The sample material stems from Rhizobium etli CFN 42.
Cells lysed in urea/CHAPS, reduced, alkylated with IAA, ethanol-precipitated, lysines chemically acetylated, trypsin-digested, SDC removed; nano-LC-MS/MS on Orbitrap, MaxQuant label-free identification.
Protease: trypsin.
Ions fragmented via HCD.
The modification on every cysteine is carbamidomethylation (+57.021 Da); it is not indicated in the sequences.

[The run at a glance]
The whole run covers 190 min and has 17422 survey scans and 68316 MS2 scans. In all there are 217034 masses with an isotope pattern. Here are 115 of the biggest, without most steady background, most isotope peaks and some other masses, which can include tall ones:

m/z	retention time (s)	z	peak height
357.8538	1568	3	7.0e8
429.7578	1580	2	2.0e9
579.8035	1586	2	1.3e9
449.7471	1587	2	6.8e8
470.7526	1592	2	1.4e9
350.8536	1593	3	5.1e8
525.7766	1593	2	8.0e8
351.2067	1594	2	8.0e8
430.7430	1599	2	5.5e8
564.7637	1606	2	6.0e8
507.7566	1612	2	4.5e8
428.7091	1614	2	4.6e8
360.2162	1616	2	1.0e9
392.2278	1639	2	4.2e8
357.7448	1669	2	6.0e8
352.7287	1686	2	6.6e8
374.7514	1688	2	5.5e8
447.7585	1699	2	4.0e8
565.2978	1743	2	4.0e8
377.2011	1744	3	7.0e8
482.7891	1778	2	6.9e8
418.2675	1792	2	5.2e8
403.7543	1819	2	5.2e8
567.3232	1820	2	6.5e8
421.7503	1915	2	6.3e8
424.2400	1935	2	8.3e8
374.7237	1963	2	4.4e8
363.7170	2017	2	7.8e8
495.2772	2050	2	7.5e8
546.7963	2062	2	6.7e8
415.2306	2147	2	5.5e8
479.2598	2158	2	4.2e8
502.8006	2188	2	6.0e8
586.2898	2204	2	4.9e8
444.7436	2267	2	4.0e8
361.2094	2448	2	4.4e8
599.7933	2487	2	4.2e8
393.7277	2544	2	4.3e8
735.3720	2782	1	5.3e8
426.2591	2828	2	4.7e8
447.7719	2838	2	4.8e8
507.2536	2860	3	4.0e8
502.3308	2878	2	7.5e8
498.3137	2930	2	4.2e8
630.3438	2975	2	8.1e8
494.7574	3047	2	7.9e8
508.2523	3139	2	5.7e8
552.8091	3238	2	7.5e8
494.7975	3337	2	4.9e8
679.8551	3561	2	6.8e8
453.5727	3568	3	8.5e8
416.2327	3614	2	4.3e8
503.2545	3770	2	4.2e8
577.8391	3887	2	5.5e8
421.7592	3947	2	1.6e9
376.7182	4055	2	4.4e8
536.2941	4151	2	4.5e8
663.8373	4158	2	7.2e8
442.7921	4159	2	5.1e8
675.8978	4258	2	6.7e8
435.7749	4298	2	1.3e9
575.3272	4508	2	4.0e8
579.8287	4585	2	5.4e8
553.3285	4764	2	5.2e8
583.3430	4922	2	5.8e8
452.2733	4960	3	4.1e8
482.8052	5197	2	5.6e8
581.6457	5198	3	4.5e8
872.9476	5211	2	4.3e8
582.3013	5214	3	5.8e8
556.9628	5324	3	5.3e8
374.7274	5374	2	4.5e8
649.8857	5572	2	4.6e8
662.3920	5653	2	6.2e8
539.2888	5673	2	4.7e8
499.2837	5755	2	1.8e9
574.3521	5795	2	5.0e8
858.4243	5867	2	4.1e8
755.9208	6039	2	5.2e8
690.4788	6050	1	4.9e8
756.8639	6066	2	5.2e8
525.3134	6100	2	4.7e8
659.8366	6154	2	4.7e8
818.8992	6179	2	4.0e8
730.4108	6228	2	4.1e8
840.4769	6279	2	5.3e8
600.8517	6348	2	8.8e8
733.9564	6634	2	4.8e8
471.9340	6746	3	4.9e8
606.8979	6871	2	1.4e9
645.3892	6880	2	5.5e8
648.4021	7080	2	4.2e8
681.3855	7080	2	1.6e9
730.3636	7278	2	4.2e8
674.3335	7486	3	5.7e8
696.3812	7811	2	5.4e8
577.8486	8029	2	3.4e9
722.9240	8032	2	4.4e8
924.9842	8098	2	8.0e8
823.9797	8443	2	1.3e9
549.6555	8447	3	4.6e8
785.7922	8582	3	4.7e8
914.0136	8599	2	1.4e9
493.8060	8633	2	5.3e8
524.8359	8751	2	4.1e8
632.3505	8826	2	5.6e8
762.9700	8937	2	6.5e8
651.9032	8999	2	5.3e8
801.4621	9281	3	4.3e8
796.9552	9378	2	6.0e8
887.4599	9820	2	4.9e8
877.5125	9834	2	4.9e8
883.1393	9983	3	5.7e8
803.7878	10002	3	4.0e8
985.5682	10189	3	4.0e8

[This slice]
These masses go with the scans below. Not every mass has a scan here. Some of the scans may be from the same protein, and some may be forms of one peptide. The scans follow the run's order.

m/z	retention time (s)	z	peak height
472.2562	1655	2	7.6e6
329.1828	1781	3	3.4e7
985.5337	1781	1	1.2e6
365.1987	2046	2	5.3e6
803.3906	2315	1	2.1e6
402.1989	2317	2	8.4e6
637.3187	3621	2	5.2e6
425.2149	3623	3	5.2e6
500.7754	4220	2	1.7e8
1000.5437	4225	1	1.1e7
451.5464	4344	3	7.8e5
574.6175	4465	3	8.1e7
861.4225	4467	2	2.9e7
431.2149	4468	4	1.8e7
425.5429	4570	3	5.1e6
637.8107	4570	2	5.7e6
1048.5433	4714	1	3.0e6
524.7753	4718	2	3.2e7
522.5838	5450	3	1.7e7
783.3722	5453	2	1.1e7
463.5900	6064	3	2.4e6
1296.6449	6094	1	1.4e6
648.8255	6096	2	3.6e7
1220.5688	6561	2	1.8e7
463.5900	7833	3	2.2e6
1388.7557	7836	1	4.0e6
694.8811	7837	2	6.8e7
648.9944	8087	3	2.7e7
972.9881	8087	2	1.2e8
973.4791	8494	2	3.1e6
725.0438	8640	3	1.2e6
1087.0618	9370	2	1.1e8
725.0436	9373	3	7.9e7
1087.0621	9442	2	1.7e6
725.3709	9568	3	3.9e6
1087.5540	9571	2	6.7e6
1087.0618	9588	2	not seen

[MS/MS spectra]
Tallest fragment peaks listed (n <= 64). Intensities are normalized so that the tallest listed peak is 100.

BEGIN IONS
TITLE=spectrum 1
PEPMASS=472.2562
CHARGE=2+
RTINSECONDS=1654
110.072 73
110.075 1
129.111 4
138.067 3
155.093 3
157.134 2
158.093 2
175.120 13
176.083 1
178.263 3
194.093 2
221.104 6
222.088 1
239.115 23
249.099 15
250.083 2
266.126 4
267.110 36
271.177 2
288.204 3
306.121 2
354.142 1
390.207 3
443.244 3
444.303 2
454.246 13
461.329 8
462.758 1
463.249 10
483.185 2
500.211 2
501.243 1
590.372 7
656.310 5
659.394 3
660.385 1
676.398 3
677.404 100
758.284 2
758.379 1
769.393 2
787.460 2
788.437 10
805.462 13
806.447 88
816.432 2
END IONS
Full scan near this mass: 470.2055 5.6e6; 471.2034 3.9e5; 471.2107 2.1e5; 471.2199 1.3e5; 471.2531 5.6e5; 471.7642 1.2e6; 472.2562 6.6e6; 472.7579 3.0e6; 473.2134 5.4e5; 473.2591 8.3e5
Suggested sequence: HEEFLLR (possible)
Protein: Methyltransferase domain-containing protein (RHECIAT_CH0004044, B3PPA0), if the peptide is right
Labelled peaks: [(175.120, "y1"), (288.204, "y2"), (677.404, "y5"), (806.447, "y6"), (267.110, "b2"), (656.310, "b5"), (769.393, "b6"), (158.093, "y1-NH3"), (271.177, "y2-NH3"), (659.394, "y5-H2O"), (660.385, "y5-NH3"), (788.437, "y6-H2O"), (249.099, "b2-H2O"), (239.115, "a2"), (463.249, "prec-H2O++"), (390.207, "internal-EFL"), (110.072, "H immonium")]

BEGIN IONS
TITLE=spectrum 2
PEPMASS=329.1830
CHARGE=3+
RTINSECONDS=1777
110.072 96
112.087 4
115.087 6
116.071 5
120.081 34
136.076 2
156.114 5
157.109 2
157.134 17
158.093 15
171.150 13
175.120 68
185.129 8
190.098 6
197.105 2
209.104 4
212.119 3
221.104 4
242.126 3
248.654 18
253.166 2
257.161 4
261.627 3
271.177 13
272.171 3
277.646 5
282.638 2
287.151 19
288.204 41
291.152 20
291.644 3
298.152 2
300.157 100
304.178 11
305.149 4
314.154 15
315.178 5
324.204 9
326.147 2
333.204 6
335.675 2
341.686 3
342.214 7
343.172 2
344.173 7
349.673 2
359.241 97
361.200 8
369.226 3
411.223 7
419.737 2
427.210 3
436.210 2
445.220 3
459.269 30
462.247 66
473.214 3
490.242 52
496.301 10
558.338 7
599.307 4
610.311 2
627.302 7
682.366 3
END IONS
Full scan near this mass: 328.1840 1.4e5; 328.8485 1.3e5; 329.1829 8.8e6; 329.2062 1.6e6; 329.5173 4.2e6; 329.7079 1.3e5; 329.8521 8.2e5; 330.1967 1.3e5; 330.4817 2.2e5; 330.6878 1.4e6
Suggested sequence: FRGEHALR (confident)
Protein: NADH-quinone oxidoreductase subunit I 1 (nuoI1, Q2K9S4)
Labelled peaks: [(175.120, "y1"), (288.204, "y2"), (359.241, "y3"), (496.301, "y4"), (248.654, "y4++"), (682.366, "y6"), (341.686, "y6++"), (419.737, "y7++"), (304.178, "b2"), (361.200, "b3"), (490.242, "b4"), (627.302, "b5"), (314.154, "b5++"), (349.673, "b6++"), (157.109, "y1-H2O"), (158.093, "y1-NH3"), (271.177, "y2-NH3"), (342.214, "y3-NH3"), (411.223, "y7-NH3++"), (287.151, "b2-NH3"), (344.173, "b3-NH3"), (473.214, "b4-NH3"), (305.149, "b5-H2O++"), (333.204, "a3"), (462.247, "a4"), (599.307, "a5"), (157.134, "internal-AL-CO"), (185.129, "internal-AL"), (209.104, "internal-HA"), (343.172, "internal-RGE"), (110.072, "H immonium"), (112.087, "R-NH3 immonium"), (120.081, "F immonium")]

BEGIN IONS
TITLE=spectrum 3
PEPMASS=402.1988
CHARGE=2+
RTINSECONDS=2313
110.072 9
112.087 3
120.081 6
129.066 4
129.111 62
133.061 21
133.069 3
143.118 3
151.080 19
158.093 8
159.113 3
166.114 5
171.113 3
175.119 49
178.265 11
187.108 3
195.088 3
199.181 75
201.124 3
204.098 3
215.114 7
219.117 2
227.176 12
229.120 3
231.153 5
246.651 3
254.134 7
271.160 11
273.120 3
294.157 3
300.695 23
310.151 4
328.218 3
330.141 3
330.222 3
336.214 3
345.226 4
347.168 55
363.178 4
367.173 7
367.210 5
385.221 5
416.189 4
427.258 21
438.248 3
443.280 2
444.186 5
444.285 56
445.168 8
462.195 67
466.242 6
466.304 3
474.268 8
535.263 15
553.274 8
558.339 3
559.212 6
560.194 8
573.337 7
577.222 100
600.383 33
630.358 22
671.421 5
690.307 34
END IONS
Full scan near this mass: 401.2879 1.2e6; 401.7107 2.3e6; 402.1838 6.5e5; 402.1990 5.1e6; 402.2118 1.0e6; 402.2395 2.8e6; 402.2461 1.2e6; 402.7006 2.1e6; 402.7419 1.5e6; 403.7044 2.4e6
Suggested sequence: LLDN[Deamidated]GDR (confident)
Protein: NADH-quinone oxidoreductase subunit I 1 (nuoI1, Q2K9S4)
Labelled peaks: [(175.119, "y1"), (347.168, "y3"), (462.195, "y4"), (577.222, "y5"), (690.307, "y6"), (227.176, "b2"), (158.093, "y1-NH3"), (273.120, "y2-NH3"), (330.141, "y3-NH3"), (444.186, "y4-H2O"), (445.168, "y4-NH3"), (559.212, "y5-H2O"), (560.194, "y5-NH3"), (199.181, "a2"), (201.124, "internal-LD-CO"), (229.120, "internal-LD"), (112.087, "R-NH3 immonium")]

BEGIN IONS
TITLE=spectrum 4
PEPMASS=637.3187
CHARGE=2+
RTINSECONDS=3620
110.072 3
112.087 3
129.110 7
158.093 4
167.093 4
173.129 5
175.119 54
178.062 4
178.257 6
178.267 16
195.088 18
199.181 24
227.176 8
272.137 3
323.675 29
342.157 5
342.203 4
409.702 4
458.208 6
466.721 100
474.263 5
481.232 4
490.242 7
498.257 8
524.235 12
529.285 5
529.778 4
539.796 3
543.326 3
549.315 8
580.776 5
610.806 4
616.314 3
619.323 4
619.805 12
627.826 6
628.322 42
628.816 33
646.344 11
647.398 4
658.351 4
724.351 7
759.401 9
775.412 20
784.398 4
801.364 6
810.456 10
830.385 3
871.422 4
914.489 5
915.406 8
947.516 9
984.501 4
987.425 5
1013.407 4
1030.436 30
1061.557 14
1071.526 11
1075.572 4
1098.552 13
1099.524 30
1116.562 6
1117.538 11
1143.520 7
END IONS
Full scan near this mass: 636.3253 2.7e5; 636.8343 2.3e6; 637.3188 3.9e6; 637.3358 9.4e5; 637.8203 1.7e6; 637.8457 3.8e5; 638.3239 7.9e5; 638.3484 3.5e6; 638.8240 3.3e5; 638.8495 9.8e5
Suggested sequence: LLDNGDRWER (confident)
Protein: NADH-quinone oxidoreductase subunit I 1 (nuoI1, Q2K9S4)
Labelled peaks: [(175.119, "y1"), (490.242, "y3"), (646.344, "y4"), (409.702, "y6++"), (466.721, "y7++"), (524.235, "y8++"), (580.776, "y9++"), (227.176, "b2"), (342.203, "b3"), (784.398, "b7"), (1099.524, "b9"), (158.093, "y1-NH3"), (801.364, "y6-NH3"), (915.406, "y7-NH3"), (458.208, "y7-NH3++"), (1030.436, "y8-NH3"), (1143.520, "y9-NH3"), (199.181, "a2"), (1071.526, "a9"), (272.137, "internal-DR"), (112.087, "R-NH3 immonium")]

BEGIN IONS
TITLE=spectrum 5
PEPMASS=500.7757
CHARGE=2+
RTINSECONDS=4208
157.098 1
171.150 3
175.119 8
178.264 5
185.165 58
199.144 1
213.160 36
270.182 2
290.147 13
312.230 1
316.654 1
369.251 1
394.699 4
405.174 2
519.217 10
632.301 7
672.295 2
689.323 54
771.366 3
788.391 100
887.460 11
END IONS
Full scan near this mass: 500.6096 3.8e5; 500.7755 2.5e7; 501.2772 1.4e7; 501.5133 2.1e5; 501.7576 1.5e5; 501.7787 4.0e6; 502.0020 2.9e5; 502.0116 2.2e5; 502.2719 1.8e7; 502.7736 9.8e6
Suggested sequence: IVVGLNDDR (confident)
Protein: UDP-glucose 6-dehydrogenase (rkpK, Q2K584)
Labelled peaks: [(175.119, "y1"), (290.147, "y2"), (405.174, "y3"), (519.217, "y4"), (632.301, "y5"), (316.654, "y5++"), (689.323, "y6"), (788.391, "y7"), (394.699, "y7++"), (887.460, "y8"), (213.160, "b2"), (312.230, "b3"), (369.251, "b4"), (672.295, "y6-NH3"), (771.366, "y7-NH3"), (185.165, "a2"), (157.098, "internal-VG"), (171.150, "internal-VV-CO"), (199.144, "internal-VV"), (270.182, "internal-VGL")]

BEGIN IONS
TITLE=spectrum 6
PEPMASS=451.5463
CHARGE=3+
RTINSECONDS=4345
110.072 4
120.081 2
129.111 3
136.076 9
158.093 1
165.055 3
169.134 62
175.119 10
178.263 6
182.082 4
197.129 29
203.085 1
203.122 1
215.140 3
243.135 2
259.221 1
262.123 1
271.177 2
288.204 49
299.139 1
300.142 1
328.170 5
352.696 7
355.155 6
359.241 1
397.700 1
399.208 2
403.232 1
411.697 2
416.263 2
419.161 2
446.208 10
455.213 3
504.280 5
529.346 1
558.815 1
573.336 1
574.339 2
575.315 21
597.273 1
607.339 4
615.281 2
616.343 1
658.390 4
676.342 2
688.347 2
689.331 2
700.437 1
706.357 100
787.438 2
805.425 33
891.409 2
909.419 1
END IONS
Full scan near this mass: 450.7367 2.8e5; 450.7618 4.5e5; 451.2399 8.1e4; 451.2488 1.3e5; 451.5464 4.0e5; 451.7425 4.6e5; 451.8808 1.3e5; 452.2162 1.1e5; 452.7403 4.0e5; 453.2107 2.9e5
Suggested sequence: RGDGHADLSYVY (probable)
Protein: UDP-glucose 6-dehydrogenase (rkpK, Q2K584)
Labelled peaks: [(182.082, "y1"), (262.123, "b5++"), (355.155, "b7++"), (411.697, "b8++"), (909.419, "b9"), (455.213, "b9++"), (891.409, "b9-H2O"), (446.208, "b9-H2O++"), (110.072, "H immonium"), (136.076, "Y immonium")]

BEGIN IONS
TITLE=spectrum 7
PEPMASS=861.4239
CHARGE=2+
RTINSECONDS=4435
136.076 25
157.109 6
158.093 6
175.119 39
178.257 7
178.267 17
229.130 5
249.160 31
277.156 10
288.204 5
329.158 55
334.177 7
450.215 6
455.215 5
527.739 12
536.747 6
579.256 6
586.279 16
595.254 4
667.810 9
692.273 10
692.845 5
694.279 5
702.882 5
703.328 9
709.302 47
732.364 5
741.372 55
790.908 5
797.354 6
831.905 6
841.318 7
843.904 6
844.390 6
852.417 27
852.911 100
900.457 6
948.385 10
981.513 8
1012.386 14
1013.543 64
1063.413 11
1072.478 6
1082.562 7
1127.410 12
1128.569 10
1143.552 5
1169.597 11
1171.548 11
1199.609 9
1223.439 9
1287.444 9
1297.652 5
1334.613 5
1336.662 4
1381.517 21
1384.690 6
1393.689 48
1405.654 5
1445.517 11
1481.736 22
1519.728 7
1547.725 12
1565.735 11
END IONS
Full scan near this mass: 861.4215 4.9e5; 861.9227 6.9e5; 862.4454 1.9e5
Suggested sequence: RGDGHADLSYVYAAAR (confident)
Protein: UDP-glucose 6-dehydrogenase (rkpK, Q2K584)
Labelled peaks: [(175.119, "y1"), (900.457, "y8"), (1013.543, "y9"), (1128.569, "y10"), (1199.609, "y11"), (1336.662, "y12"), (1393.689, "y13"), (1565.735, "y15"), (329.158, "b3"), (709.302, "b7"), (455.215, "b9++"), (1072.478, "b10"), (536.747, "b10++"), (1171.548, "b11"), (586.279, "b11++"), (1334.613, "b12"), (667.810, "b12++"), (1405.654, "b13"), (703.328, "b13++"), (1547.725, "b15"), (157.109, "y1-H2O"), (158.093, "y1-NH3"), (229.130, "y2-NH3"), (692.273, "b7-NH3"), (527.739, "b10-H2O++"), (1143.552, "a11"), (1519.728, "a15"), (852.417, "prec-H2O++"), (852.911, "prec-NH3++"), (136.076, "Y immonium")]
Probable co-eluting peptide: YLGTCDGNMDEGSM[Oxidation]R [z=2] - b2 277.156, b3 334.177, b5 595.254, y7 841.318, b9 1012.386, b10 1127.410, y11 1287.444, y13 1445.517

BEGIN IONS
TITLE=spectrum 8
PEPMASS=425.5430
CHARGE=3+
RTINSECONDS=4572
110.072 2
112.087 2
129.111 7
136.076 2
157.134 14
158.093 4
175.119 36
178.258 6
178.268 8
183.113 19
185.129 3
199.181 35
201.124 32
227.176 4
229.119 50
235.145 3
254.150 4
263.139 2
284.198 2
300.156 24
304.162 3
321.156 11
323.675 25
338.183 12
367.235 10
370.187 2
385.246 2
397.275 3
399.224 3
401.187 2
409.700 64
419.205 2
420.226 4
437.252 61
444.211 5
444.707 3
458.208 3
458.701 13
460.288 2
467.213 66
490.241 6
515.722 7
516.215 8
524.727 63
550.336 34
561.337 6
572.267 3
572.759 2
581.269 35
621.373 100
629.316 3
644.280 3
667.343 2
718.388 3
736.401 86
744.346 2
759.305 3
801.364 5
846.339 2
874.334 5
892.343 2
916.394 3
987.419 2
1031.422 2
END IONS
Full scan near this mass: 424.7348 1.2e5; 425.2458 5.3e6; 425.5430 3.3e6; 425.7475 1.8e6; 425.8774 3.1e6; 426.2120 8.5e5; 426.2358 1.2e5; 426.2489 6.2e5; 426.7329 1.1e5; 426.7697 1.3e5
Compared with scan 4, this peptide measures about 0.98 Da heavier. The peaks in common include scan 4's b2, y1, y3 and y6++. Moved by the same mass, divided by the ion's charge: that scan's y7++ to 467.213, y8++ to 524.727, y9++ to 581.269.
Suggested sequence: LLDN[Deamidated]GDRWER (confident)
Protein: NADH-quinone oxidoreductase subunit I 1 (nuoI1, Q2K9S4)
Labelled peaks: [(175.119, "y1"), (304.162, "y2"), (490.241, "y3"), (323.675, "y4++"), (409.700, "y6++"), (467.213, "y7++"), (524.727, "y8++"), (581.269, "y9++"), (227.176, "b2"), (158.093, "y1-NH3"), (629.316, "y4-NH3"), (744.346, "y5-NH3"), (801.364, "y6-NH3"), (401.187, "y6-NH3++"), (916.394, "y7-NH3"), (458.208, "y7-H2O++"), (458.701, "y7-NH3++"), (1031.422, "y8-NH3"), (515.722, "y8-H2O++"), (516.215, "y8-NH3++"), (572.267, "y9-H2O++"), (572.759, "y9-NH3++"), (199.181, "a2"), (201.124, "internal-LD-CO"), (229.119, "internal-LD"), (112.087, "R-NH3 immonium")]

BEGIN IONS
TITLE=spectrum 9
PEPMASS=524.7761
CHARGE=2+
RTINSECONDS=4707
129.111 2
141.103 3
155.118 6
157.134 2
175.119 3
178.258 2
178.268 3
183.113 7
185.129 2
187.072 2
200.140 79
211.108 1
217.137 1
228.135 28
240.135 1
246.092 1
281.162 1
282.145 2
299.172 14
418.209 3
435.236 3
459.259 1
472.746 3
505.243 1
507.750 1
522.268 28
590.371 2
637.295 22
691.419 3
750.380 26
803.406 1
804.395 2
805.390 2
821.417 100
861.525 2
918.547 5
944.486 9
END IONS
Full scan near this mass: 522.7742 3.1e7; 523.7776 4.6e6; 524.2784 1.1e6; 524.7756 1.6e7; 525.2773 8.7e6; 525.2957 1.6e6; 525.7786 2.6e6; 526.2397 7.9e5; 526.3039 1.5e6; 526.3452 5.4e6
Suggested sequence: NIAIDSPYR (confident)
Protein: NADH-quinone oxidoreductase subunit I 1 (nuoI1, Q2K9S4)
Labelled peaks: [(175.119, "y1"), (435.236, "y3"), (522.268, "y4"), (637.295, "y5"), (750.380, "y6"), (821.417, "y7"), (228.135, "b2"), (299.172, "b3"), (418.209, "y3-NH3"), (505.243, "y4-NH3"), (803.406, "y7-H2O"), (804.395, "y7-NH3"), (211.108, "b2-NH3"), (281.162, "b3-H2O"), (282.145, "b3-NH3"), (200.140, "a2"), (157.134, "internal-IA-CO"), (185.129, "internal-IA")]

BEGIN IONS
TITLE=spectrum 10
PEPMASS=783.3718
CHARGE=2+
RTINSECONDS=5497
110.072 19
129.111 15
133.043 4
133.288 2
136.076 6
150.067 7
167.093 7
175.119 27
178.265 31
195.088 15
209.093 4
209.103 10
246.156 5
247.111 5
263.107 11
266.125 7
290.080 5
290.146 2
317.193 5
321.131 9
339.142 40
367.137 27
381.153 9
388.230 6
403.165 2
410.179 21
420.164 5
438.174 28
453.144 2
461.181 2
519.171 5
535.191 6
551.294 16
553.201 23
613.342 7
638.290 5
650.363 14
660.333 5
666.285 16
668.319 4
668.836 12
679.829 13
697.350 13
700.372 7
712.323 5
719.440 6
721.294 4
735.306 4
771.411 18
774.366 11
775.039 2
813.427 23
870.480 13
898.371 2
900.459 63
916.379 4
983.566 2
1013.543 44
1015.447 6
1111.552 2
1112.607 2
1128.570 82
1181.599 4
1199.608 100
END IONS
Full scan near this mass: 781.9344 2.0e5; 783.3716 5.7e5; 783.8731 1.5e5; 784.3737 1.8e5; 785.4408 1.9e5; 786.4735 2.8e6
Relative to scan 7, this peptide measures about 156.10 Da lighter. The peaks in common include scan 7's y1, y8, y9, y10 and y11. Shifted by that mass: scan 7's b7 to 553.201 (b6 here), b10 to 916.379 (b9 here), b11 to 1015.447 (b10 here).
Suggested sequence: GDGHADLSYVYAAAR (confident)
Protein: UDP-glucose 6-dehydrogenase (rkpK, Q2K584)
Labelled peaks: [(175.119, "y1"), (246.156, "y2"), (317.193, "y3"), (388.230, "y4"), (551.294, "y5"), (650.363, "y6"), (813.427, "y7"), (900.459, "y8"), (1013.543, "y9"), (1128.570, "y10"), (1199.608, "y11"), (668.836, "y12++"), (697.350, "y13++"), (367.137, "b4"), (438.174, "b5"), (553.201, "b6"), (666.285, "b7"), (916.379, "b9"), (1015.447, "b10"), (1111.552, "y10-NH3"), (1181.599, "y11-H2O"), (420.164, "b5-H2O"), (535.191, "b6-H2O"), (735.306, "b8-H2O"), (898.371, "b9-H2O"), (339.142, "a4"), (410.179, "a5"), (638.290, "a7"), (774.366, "prec-H2O++"), (167.093, "internal-GH-CO"), (195.088, "internal-GH"), (209.103, "internal-HA"), (266.125, "internal-GHA"), (381.153, "internal-DGHA"), (110.072, "H immonium"), (136.076, "Y immonium")]

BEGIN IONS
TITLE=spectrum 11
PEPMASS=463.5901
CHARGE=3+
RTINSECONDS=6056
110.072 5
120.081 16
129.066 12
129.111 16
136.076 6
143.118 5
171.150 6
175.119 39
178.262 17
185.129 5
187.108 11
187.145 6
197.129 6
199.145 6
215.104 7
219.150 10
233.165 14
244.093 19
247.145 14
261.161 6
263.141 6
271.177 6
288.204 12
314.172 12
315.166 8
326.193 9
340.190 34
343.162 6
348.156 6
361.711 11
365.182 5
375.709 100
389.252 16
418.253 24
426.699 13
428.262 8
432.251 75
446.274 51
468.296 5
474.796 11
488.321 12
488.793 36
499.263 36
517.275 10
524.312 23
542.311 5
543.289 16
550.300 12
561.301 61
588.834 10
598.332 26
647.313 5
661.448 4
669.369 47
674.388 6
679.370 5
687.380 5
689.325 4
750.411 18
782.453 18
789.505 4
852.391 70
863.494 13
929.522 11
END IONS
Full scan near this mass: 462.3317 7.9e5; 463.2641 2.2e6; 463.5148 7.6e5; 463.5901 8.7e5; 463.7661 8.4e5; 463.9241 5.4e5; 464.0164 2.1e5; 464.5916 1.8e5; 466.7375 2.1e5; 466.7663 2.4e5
Suggested sequence: GADVVFIAVGTPSR (confident)
Protein: UDP-glucose 6-dehydrogenase (rkpK, Q2K584)
Labelled peaks: [(175.119, "y1"), (517.275, "y5"), (687.380, "y7"), (129.066, "b2"), (244.093, "b3"), (343.162, "b4"), (499.263, "y5-H2O"), (598.332, "y6-H2O"), (669.369, "y7-H2O"), (782.453, "y8-H2O"), (315.166, "a4"), (314.172, "internal-DVV"), (120.081, "F immonium")]

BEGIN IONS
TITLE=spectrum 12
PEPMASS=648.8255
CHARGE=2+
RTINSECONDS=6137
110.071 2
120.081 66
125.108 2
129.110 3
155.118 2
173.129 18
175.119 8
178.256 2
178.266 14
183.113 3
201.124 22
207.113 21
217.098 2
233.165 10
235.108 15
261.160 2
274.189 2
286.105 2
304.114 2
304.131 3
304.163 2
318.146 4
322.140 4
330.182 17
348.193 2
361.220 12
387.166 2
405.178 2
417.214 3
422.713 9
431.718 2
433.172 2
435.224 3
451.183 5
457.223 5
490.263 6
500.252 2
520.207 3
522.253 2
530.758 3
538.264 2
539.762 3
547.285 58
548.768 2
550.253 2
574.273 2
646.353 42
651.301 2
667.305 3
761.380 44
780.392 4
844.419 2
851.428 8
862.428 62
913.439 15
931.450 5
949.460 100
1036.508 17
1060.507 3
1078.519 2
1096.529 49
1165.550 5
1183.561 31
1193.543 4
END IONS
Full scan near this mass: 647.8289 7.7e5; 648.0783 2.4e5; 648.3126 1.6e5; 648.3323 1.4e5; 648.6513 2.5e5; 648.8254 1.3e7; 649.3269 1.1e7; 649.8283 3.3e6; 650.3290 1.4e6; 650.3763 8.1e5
Suggested sequence: LSFSTDVGESVR (confident)
Protein: UDP-glucose 6-dehydrogenase (rkpK, Q2K584)
Labelled peaks: [(175.119, "y1"), (274.189, "y2"), (361.220, "y3"), (490.263, "y4"), (547.285, "y5"), (646.353, "y6"), (761.380, "y7"), (862.428, "y8"), (431.718, "y8++"), (949.460, "y9"), (1096.529, "y10"), (548.768, "y10++"), (1183.561, "y11"), (201.124, "b2"), (348.193, "b3"), (435.224, "b4"), (651.301, "b6"), (844.419, "y8-H2O"), (422.713, "y8-H2O++"), (931.450, "y9-H2O"), (1078.519, "y10-H2O"), (539.762, "y10-H2O++"), (1165.550, "y11-H2O"), (183.113, "b2-H2O"), (330.182, "b3-H2O"), (417.214, "b4-H2O"), (173.129, "a2"), (207.113, "internal-SF-CO"), (217.098, "internal-SF-H2O"), (235.108, "internal-SF"), (286.105, "internal-STD-H2O"), (304.114, "internal-STD"), (304.131, "internal-SFS-H2O"), (322.140, "internal-SFS"), (451.183, "internal-FSTD"), (120.081, "F immonium")]

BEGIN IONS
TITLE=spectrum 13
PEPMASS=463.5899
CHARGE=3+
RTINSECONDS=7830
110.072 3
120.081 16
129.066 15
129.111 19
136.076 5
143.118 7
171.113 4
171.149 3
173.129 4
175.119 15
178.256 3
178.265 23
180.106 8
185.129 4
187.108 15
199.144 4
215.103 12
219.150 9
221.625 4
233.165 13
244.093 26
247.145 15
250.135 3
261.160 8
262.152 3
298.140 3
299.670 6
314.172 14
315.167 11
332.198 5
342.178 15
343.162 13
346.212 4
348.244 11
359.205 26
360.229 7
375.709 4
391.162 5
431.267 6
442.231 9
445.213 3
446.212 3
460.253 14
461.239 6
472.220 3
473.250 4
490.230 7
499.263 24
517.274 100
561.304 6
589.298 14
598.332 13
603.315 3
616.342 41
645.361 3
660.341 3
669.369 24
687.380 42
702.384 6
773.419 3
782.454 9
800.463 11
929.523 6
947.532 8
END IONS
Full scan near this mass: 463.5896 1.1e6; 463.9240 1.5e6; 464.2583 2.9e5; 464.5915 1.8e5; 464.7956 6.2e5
Same precursor as scan 11, but 30 min later. Recurring here: scan 11's b2, b3, b4, y1, y5 and y7.
Suggested sequence: GADVVFIAVGTPSR (confident)
Protein: UDP-glucose 6-dehydrogenase (rkpK, Q2K584)
Labelled peaks: [(175.119, "y1"), (262.152, "y2"), (359.205, "y3"), (180.106, "y3++"), (460.253, "y4"), (517.274, "y5"), (616.342, "y6"), (687.380, "y7"), (800.463, "y8"), (947.532, "y9"), (129.066, "b2"), (244.093, "b3"), (343.162, "b4"), (442.231, "b5"), (589.298, "b6"), (702.384, "b7"), (773.419, "b8"), (342.178, "y3-NH3"), (221.625, "y4-H2O++"), (499.263, "y5-H2O"), (250.135, "y5-H2O++"), (598.332, "y6-H2O"), (299.670, "y6-H2O++"), (669.369, "y7-H2O"), (782.454, "y8-H2O"), (315.167, "a4"), (561.304, "a6"), (143.118, "internal-AV-CO"), (171.113, "internal-AV"), (171.149, "internal-VV-CO"), (185.129, "internal-IA"), (187.108, "internal-DV-CO"), (199.144, "internal-VV"), (215.103, "internal-DV"), (219.150, "internal-VF-CO"), (233.165, "internal-FI-CO"), (247.145, "internal-VF"), (261.160, "internal-FI"), (314.172, "internal-DVV"), (332.198, "internal-FIA"), (346.212, "internal-VVF"), (360.229, "internal-VFI"), (431.267, "internal-VFIA"), (461.239, "internal-DVVF"), (120.081, "F immonium")]

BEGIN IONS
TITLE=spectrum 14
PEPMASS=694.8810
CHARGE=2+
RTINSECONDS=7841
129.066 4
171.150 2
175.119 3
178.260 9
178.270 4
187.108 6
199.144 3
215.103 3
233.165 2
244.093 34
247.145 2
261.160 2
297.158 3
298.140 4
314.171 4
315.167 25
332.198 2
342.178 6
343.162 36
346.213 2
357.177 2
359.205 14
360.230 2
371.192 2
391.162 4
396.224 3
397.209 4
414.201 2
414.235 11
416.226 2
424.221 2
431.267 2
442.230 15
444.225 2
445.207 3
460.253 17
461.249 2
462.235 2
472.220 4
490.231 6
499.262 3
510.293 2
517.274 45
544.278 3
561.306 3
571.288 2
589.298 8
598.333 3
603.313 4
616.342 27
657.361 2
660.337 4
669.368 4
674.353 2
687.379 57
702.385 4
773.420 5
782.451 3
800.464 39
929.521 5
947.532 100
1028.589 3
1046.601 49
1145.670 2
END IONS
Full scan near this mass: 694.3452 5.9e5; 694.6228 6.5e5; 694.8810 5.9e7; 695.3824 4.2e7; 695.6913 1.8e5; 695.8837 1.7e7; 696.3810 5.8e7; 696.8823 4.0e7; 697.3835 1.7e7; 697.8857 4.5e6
Same neutral mass as scan 13, in a different charge state and at about the same time. Shared peaks include scan 13's y1, y3, y4, y5, y6, y7, y8 and y9.
Suggested sequence: GADVVFIAVGTPSR (confident)
Protein: UDP-glucose 6-dehydrogenase (rkpK, Q2K584)
Labelled peaks: [(175.119, "y1"), (359.205, "y3"), (460.253, "y4"), (517.274, "y5"), (616.342, "y6"), (687.379, "y7"), (800.464, "y8"), (947.532, "y9"), (1046.601, "y10"), (1145.670, "y11"), (129.066, "b2"), (244.093, "b3"), (343.162, "b4"), (442.230, "b5"), (589.298, "b6"), (702.385, "b7"), (773.420, "b8"), (342.178, "y3-NH3"), (499.262, "y5-H2O"), (598.333, "y6-H2O"), (669.368, "y7-H2O"), (782.451, "y8-H2O"), (1028.589, "y10-H2O"), (657.361, "y13-H2O++"), (424.221, "b5-H2O"), (571.288, "b6-H2O"), (315.167, "a4"), (414.235, "a5"), (561.306, "a6"), (171.150, "internal-VV-CO"), (187.108, "internal-DV-CO"), (199.144, "internal-VV"), (215.103, "internal-DV"), (233.165, "internal-FI-CO"), (247.145, "internal-VF"), (261.160, "internal-FI"), (314.171, "internal-DVV"), (332.198, "internal-FIA"), (346.213, "internal-VVF"), (360.230, "internal-VFI"), (431.267, "internal-VFIA")]

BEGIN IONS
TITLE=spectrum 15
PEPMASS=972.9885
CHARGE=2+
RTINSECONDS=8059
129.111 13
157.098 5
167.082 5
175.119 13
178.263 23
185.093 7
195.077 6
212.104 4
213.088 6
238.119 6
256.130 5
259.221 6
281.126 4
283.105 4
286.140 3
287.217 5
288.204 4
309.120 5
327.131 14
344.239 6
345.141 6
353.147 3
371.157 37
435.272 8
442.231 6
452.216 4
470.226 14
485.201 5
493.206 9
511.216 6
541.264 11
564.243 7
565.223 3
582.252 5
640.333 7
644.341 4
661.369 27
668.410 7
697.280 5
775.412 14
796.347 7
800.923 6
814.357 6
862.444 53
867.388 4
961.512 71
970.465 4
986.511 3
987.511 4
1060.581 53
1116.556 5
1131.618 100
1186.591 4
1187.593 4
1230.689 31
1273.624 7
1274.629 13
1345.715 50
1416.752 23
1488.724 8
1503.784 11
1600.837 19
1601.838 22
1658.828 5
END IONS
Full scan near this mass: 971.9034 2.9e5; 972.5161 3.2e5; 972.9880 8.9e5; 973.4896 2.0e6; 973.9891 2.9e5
Suggested sequence: ETNPSADVAVVSNPEFLR (confident)
Protein: UDP-glucose 6-dehydrogenase (rkpK, Q2K584)
Labelled peaks: [(175.119, "y1"), (288.204, "y2"), (435.272, "y3"), (661.369, "y5"), (775.412, "y6"), (862.444, "y7"), (961.512, "y8"), (1060.581, "y9"), (1131.618, "y10"), (1230.689, "y11"), (1345.715, "y12"), (1416.752, "y13"), (1503.784, "y14"), (1600.837, "y15"), (800.923, "y15++"), (345.141, "b3"), (814.357, "b8"), (644.341, "y5-NH3"), (213.088, "b2-H2O"), (327.131, "b3-H2O"), (511.216, "b5-H2O"), (582.252, "b6-H2O"), (697.280, "b7-H2O"), (796.347, "b8-H2O"), (867.388, "b9-H2O"), (157.098, "internal-PS-CO"), (167.082, "internal-PS-H2O"), (185.093, "internal-PS"), (212.104, "internal-NP"), (238.119, "internal-PSA-H2O"), (256.130, "internal-PSA"), (286.140, "internal-ADV"), (371.157, "internal-PSAD"), (470.226, "internal-PSADV"), (541.264, "internal-PSADVA"), (1601.838, "y15 13C")]

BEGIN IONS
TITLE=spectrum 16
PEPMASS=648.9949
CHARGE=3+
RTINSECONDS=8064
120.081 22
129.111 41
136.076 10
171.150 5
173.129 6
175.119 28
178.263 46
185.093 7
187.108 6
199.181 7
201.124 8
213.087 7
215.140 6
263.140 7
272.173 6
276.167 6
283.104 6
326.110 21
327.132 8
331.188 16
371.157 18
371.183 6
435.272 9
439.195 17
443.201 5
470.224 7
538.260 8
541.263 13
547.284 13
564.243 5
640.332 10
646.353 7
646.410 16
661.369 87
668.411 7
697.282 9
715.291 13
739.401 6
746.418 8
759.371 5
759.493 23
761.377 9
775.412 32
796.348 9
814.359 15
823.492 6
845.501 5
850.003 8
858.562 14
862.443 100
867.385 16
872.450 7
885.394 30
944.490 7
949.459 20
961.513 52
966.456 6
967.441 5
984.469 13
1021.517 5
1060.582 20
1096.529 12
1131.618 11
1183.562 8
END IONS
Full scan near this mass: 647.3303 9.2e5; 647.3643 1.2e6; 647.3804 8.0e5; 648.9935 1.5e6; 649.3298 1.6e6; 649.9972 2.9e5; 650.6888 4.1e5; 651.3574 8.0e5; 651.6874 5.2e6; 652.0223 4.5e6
The same neutral mass as scan 15, at another charge and at about the same time. The peaks in common include that scan's y1, y3, y5, y6, y7, y8, y9 and y10.
Suggested sequence: ETNPSADVAVVSNPEFLR (confident)
Protein: UDP-glucose 6-dehydrogenase (rkpK, Q2K584)
Labelled peaks: [(175.119, "y1"), (435.272, "y3"), (661.369, "y5"), (331.188, "y5++"), (775.412, "y6"), (862.443, "y7"), (961.513, "y8"), (1060.582, "y9"), (1131.618, "y10"), (715.291, "b7"), (814.359, "b8"), (885.394, "b9"), (984.469, "b10"), (547.284, "y4-NH3"), (944.490, "y8-NH3"), (213.087, "b2-H2O"), (327.132, "b3-H2O"), (697.282, "b7-H2O"), (796.348, "b8-H2O"), (867.385, "b9-H2O"), (966.456, "b10-H2O"), (967.441, "b10-NH3"), (185.093, "internal-PS"), (187.108, "internal-VS"), (371.157, "internal-PSAD"), (470.224, "internal-PSADV"), (541.263, "internal-PSADVA"), (120.081, "F immonium")]

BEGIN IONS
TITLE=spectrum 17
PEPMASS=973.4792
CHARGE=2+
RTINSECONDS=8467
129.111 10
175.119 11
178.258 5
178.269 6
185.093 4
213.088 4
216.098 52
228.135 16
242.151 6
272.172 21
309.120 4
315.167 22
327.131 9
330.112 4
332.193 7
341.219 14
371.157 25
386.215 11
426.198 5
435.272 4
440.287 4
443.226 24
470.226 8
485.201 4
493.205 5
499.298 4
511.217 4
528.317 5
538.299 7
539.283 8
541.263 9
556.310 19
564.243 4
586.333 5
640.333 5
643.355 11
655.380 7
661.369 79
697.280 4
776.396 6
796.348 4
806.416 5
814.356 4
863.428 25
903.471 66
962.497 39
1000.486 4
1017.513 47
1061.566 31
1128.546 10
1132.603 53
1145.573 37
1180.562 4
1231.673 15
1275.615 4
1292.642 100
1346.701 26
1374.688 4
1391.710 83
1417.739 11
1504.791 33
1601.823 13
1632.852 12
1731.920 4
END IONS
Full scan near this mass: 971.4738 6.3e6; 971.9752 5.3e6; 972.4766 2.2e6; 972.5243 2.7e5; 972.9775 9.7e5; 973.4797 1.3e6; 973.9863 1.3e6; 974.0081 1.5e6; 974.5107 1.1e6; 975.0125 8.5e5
Relative to scan 16, the neutral mass is about 0.98 Da heavier. Recurring here: that scan's b8, y1, y3 and y5. Shifted by that mass: that scan's y6 to 776.396, y7 to 863.428, y8 to 962.497, y9 to 1061.566, y10 to 1132.603.
Suggested sequence: ETNPSADVAVVSN[Deamidated]PEFLR (confident)
Protein: UDP-glucose 6-dehydrogenase (rkpK, Q2K584)
Labelled peaks: [(175.119, "y1"), (435.272, "y3"), (661.369, "y5"), (776.396, "y6"), (863.428, "y7"), (962.497, "y8"), (1061.566, "y9"), (1132.603, "y10"), (1231.673, "y11"), (1346.701, "y12"), (1417.739, "y13"), (1601.823, "y15"), (814.356, "b8"), (643.355, "y5-H2O"), (213.088, "b2-H2O"), (327.131, "b3-H2O"), (511.217, "b5-H2O"), (697.280, "b7-H2O"), (796.348, "b8-H2O"), (371.157, "internal-PSAD"), (470.226, "internal-PSADV"), (541.263, "internal-PSADVA")]

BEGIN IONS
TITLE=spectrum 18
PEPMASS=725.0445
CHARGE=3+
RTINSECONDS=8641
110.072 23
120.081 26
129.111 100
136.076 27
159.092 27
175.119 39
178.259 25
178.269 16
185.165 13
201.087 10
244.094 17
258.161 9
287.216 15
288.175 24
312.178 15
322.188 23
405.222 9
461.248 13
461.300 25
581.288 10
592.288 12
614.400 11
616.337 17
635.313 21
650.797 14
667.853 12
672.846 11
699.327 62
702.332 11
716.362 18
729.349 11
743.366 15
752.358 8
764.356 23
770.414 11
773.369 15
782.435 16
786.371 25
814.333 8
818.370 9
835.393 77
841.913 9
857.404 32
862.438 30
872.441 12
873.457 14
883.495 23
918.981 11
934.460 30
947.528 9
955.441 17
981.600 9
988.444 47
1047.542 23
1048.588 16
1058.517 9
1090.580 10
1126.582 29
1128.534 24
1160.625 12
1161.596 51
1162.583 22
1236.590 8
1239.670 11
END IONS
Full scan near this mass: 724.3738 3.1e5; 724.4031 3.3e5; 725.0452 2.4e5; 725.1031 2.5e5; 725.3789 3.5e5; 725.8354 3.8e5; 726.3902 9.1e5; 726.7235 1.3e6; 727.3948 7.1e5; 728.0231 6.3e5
Suggested sequence: IPIYEPGLDQLVAENTSTGR (probable)
Protein: UDP-glucose 6-dehydrogenase (rkpK, Q2K584)
Labelled peaks: [(175.119, "y1"), (635.313, "y6"), (764.356, "y7"), (835.393, "y8"), (934.460, "y9"), (1047.542, "y10"), (616.337, "b5"), (770.414, "b7"), (883.495, "b8"), (1126.582, "b10"), (1239.670, "b11"), (818.370, "y8-NH3"), (136.076, "Y immonium")]

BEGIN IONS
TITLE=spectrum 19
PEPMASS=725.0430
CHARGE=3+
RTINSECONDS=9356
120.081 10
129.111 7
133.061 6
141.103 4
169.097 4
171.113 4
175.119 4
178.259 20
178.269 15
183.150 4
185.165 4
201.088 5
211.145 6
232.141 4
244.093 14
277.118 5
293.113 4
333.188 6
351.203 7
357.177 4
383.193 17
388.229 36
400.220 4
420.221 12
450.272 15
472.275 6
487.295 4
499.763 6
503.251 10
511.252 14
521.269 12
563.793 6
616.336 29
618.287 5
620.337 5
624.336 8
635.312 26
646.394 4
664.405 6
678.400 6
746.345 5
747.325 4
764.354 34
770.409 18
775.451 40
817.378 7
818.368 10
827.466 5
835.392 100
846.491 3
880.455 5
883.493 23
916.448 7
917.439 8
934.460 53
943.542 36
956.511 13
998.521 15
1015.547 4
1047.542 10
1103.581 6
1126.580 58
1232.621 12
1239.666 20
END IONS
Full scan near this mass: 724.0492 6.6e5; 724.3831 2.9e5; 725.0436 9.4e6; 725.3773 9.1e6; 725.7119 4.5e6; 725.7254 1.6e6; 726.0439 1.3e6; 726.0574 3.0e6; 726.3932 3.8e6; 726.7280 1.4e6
The same precursor as scan 18, but 12 min later. Shared peaks include scan 18's b10, b11, y1, y6, y7, y8, y9 and y10.
Suggested sequence: IPIYEPGLDQLVAENTSTGR (confident)
Protein: UDP-glucose 6-dehydrogenase (rkpK, Q2K584)
Labelled peaks: [(175.119, "y1"), (232.141, "y2"), (333.188, "y3"), (420.221, "y4"), (521.269, "y5"), (635.312, "y6"), (764.354, "y7"), (835.392, "y8"), (934.460, "y9"), (1047.542, "y10"), (211.145, "b2"), (487.295, "b4"), (616.336, "b5"), (770.409, "b7"), (883.493, "b8"), (998.521, "b9"), (1126.580, "b10"), (1239.666, "b11"), (618.287, "y6-NH3"), (746.345, "y7-H2O"), (747.325, "y7-NH3"), (817.378, "y8-H2O"), (818.368, "y8-NH3"), (916.448, "y9-H2O"), (917.439, "y9-NH3"), (183.150, "a2"), (171.113, "internal-GL"), (201.088, "internal-AE"), (244.093, "internal-DQ"), (293.113, "internal-YE"), (357.177, "internal-LDQ"), (383.193, "internal-PGLD"), (503.251, "internal-PIYE"), (511.252, "internal-PGLDQ"), (624.336, "internal-PGLDQL")]

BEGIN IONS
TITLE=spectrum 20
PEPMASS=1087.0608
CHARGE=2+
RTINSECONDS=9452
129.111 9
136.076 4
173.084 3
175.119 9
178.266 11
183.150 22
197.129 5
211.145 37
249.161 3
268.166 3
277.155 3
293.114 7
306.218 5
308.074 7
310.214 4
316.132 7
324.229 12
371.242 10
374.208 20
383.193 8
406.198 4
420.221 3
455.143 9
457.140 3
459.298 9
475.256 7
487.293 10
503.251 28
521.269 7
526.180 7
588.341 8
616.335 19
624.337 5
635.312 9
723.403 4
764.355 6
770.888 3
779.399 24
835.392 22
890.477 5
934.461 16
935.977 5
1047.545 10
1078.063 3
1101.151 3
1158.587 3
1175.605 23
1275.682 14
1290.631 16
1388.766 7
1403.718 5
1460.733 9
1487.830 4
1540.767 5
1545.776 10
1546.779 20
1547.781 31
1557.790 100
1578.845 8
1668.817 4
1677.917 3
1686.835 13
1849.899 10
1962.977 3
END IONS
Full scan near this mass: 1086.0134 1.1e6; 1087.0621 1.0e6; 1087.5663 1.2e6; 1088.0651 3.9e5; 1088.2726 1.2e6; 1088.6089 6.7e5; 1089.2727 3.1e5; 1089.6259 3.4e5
Same neutral mass as scan 19, in a different charge state, but 2 min later. Shared peaks include that scan's y1, y4, y5, y6, y7, y8, y9 and y10.
Suggested sequence: IPIYEPGLDQLVAENTSTGR (confident)
Protein: UDP-glucose 6-dehydrogenase (rkpK, Q2K584)
Labelled peaks: [(175.119, "y1"), (420.221, "y4"), (521.269, "y5"), (635.312, "y6"), (764.355, "y7"), (835.392, "y8"), (934.461, "y9"), (1047.545, "y10"), (1175.605, "y11"), (1290.631, "y12"), (1403.718, "y13"), (1460.733, "y14"), (1557.790, "y15"), (779.399, "y15++"), (1686.835, "y16"), (1849.899, "y17"), (1962.977, "y18"), (211.145, "b2"), (324.229, "b3"), (487.293, "b4"), (616.335, "b5"), (1158.587, "y11-NH3"), (1540.767, "y15-NH3"), (770.888, "y15-NH3++"), (1668.817, "y16-H2O"), (306.218, "b3-H2O"), (183.150, "a2"), (459.298, "a4"), (588.341, "a5"), (1078.063, "prec-H2O++"), (249.161, "internal-IY-CO"), (268.166, "internal-PGL"), (277.155, "internal-IY"), (293.114, "internal-YE"), (374.208, "internal-PIY"), (383.193, "internal-PGLD"), (406.198, "internal-IYE"), (503.251, "internal-PIYE"), (624.337, "internal-PGLDQL"), (136.076, "Y immonium")]

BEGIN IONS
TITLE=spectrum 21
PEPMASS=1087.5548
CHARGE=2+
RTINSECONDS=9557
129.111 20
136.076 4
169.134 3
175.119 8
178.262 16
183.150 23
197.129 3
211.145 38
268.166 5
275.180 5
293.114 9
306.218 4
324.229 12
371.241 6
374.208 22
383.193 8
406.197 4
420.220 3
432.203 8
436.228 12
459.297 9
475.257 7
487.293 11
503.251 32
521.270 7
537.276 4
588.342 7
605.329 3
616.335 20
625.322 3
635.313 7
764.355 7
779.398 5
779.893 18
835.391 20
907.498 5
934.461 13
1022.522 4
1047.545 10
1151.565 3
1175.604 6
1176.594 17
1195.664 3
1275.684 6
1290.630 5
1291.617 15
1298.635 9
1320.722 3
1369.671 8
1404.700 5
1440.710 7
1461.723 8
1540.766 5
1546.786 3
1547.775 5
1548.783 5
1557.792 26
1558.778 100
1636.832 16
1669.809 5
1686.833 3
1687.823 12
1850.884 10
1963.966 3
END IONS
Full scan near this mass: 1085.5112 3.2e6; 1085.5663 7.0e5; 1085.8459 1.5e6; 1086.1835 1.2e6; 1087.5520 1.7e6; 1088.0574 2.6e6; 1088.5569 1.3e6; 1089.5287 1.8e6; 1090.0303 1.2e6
Compared with scan 18, the neutral mass is about 0.98 Da heavier. Recurring here: that scan's b5, y1, y6, y7, y8, y9 and y10.
Suggested sequence: IPIYEPGLDQ[Deamidated]LVAENTSTGR (confident)
Protein: UDP-glucose 6-dehydrogenase (rkpK, Q2K584)
Labelled peaks: [(175.119, "y1"), (420.220, "y4"), (521.270, "y5"), (635.313, "y6"), (764.355, "y7"), (835.391, "y8"), (934.461, "y9"), (1047.545, "y10"), (1176.594, "y11"), (1291.617, "y12"), (1404.700, "y13"), (1461.723, "y14"), (1558.778, "y15"), (779.893, "y15++"), (1687.823, "y16"), (1850.884, "y17"), (1963.966, "y18"), (211.145, "b2"), (324.229, "b3"), (487.293, "b4"), (616.335, "b5"), (1540.766, "y15-H2O"), (1669.809, "y16-H2O"), (306.218, "b3-H2O"), (183.150, "a2"), (459.297, "a4"), (588.342, "a5"), (268.166, "internal-PGL"), (293.114, "internal-YE"), (374.208, "internal-PIY"), (383.193, "internal-PGLD"), (406.197, "internal-IYE"), (503.251, "internal-PIYE"), (625.322, "internal-PGLDQ[Deamidated]L"), (136.076, "Y immonium")]

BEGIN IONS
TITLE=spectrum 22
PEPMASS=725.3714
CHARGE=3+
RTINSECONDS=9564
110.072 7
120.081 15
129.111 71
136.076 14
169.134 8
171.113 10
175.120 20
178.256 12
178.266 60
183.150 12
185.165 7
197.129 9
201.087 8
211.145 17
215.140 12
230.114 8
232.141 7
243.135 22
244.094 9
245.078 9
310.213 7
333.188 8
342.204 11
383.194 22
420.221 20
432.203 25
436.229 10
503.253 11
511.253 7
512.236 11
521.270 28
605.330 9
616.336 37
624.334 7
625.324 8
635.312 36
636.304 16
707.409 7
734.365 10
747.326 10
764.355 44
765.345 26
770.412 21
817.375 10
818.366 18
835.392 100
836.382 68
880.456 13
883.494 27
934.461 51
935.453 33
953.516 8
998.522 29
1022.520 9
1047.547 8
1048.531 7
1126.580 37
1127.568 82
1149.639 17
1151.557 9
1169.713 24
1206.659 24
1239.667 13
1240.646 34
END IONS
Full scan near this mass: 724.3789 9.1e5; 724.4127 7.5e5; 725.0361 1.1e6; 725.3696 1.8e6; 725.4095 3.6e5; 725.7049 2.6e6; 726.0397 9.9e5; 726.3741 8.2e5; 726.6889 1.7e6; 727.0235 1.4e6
Same neutral mass as scan 21, at another charge and at about the same time. The peaks in common include that scan's y1, y4, y5, y6, y7, y8, y9 and y10.
Suggested sequence: IPIYEPGLDQ[Deamidated]LVAENTSTGR (probable)
Protein: UDP-glucose 6-dehydrogenase (rkpK, Q2K584)
Labelled peaks: [(175.120, "y1"), (232.141, "y2"), (333.188, "y3"), (420.221, "y4"), (521.270, "y5"), (635.312, "y6"), (764.355, "y7"), (835.392, "y8"), (934.461, "y9"), (1047.547, "y10"), (211.145, "b2"), (616.336, "b5"), (770.412, "b7"), (883.494, "b8"), (998.522, "b9"), (1127.568, "b10"), (1240.646, "b11"), (503.253, "y5-H2O"), (747.326, "y7-NH3"), (817.375, "y8-H2O"), (818.366, "y8-NH3"), (183.150, "a2"), (171.113, "internal-GL"), (201.087, "internal-AE"), (215.140, "internal-Q[Deamidated]L-CO"), (243.135, "internal-Q[Deamidated]L"), (244.094, "internal-EN"), (245.078, "internal-DQ[Deamidated]"), (342.204, "internal-Q[Deamidated]LV"), (383.194, "internal-PGLD"), (512.236, "internal-PGLDQ[Deamidated]"), (625.324, "internal-PGLDQ[Deamidated]L"), (136.076, "Y immonium")]

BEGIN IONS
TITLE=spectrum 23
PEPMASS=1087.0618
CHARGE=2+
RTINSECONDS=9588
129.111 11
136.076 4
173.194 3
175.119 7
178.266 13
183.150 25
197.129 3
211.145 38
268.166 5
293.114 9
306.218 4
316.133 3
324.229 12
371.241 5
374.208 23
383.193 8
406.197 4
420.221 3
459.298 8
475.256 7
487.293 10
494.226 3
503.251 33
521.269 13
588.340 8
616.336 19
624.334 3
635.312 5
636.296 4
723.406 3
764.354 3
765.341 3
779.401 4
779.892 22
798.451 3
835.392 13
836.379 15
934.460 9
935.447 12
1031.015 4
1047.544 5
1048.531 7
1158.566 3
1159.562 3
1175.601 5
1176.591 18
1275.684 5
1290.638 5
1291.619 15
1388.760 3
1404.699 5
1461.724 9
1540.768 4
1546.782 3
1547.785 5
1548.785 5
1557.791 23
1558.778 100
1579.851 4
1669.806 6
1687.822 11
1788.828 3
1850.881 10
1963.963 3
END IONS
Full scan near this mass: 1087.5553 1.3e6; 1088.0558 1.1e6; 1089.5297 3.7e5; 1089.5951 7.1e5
Same neutral mass as scan 19, in a different charge state, but 4 min later. Recurring here: scan 19's y1, y4, y5, y6, y7, y8, y9 and y10.
Suggested sequence: IPIYEPGLDQLVAENTSTGR (confident)
Protein: UDP-glucose 6-dehydrogenase (rkpK, Q2K584)
Labelled peaks: [(175.119, "y1"), (420.221, "y4"), (521.269, "y5"), (635.312, "y6"), (764.354, "y7"), (835.392, "y8"), (934.460, "y9"), (1047.544, "y10"), (1175.601, "y11"), (1290.638, "y12"), (1557.791, "y15"), (779.401, "y15++"), (211.145, "b2"), (324.229, "b3"), (487.293, "b4"), (616.336, "b5"), (1540.768, "y15-NH3"), (1669.806, "y16-NH3"), (306.218, "b3-H2O"), (183.150, "a2"), (459.298, "a4"), (588.340, "a5"), (268.166, "internal-PGL"), (374.208, "internal-PIY"), (383.193, "internal-PGLD"), (406.197, "internal-IYE"), (503.251, "internal-PIYE"), (624.334, "internal-PGLDQL"), (136.076, "Y immonium")]

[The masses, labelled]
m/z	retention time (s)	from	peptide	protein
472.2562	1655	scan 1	HEEFLLR (uncertain)	Methyltransferase domain-containing protein (B3PPA0), if the peptide is right
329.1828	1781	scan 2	FRGEHALR	nuoI1
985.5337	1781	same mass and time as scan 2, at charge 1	FRGEHALR	nuoI1
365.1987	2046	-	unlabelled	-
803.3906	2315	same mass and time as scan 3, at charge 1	LLDN[Deamidated]GDR	nuoI1
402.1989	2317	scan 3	LLDN[Deamidated]GDR	nuoI1
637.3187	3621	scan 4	LLDNGDRWER	nuoI1
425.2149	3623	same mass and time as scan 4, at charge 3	LLDNGDRWER	nuoI1
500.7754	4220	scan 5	IVVGLNDDR	rkpK
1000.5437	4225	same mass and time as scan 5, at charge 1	IVVGLNDDR	rkpK
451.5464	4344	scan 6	RGDGHADLSYVY	rkpK
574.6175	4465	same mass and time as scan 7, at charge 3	RGDGHADLSYVYAAAR	rkpK
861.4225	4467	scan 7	RGDGHADLSYVYAAAR	rkpK
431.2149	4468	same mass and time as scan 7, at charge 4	RGDGHADLSYVYAAAR	rkpK
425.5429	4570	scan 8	LLDN[Deamidated]GDRWER	nuoI1
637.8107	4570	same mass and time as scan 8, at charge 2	LLDN[Deamidated]GDRWER	nuoI1
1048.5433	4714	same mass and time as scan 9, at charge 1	NIAIDSPYR	nuoI1
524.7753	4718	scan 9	NIAIDSPYR	nuoI1
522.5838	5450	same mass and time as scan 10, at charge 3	GDGHADLSYVYAAAR	rkpK
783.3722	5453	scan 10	GDGHADLSYVYAAAR	rkpK
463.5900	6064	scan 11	GADVVFIAVGTPSR	rkpK
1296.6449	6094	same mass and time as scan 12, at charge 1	LSFSTDVGESVR	rkpK
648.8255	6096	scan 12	LSFSTDVGESVR	rkpK
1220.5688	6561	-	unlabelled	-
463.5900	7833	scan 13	GADVVFIAVGTPSR	rkpK
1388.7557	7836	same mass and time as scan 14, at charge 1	GADVVFIAVGTPSR	rkpK
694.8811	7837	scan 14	GADVVFIAVGTPSR	rkpK
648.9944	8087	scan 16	ETNPSADVAVVSNPEFLR	rkpK
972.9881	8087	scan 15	ETNPSADVAVVSNPEFLR	rkpK
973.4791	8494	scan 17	ETNPSADVAVVSN[Deamidated]PEFLR	rkpK
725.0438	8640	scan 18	IPIYEPGLDQLVAENTSTGR	rkpK
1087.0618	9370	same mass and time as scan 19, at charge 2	IPIYEPGLDQLVAENTSTGR	rkpK
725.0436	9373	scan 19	IPIYEPGLDQLVAENTSTGR	rkpK
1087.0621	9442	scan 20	IPIYEPGLDQLVAENTSTGR	rkpK
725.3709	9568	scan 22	IPIYEPGLDQ[Deamidated]LVAENTSTGR	rkpK
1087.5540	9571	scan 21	IPIYEPGLDQ[Deamidated]LVAENTSTGR	rkpK
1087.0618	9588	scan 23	IPIYEPGLDQLVAENTSTGR	rkpK

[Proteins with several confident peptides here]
- Scans 2, 3, 4, 8 and 9: 4 peptides of NADH-quinone oxidoreductase subunit I 1 (nuoI1, Q2K9S4). These scans cover residues 47-54, 141-150 and 155-163 of its 163 residues.
- Scans 5, 6, 7, 10, 11, 12, 13, 14, 15, 16, 17, 18, 19, 20, 21, 22 and 23: 8 peptides of UDP-glucose 6-dehydrogenase (rkpK, Q2K584). These scans cover residues 40-101, 133-150 and 164-172 of its 435 residues.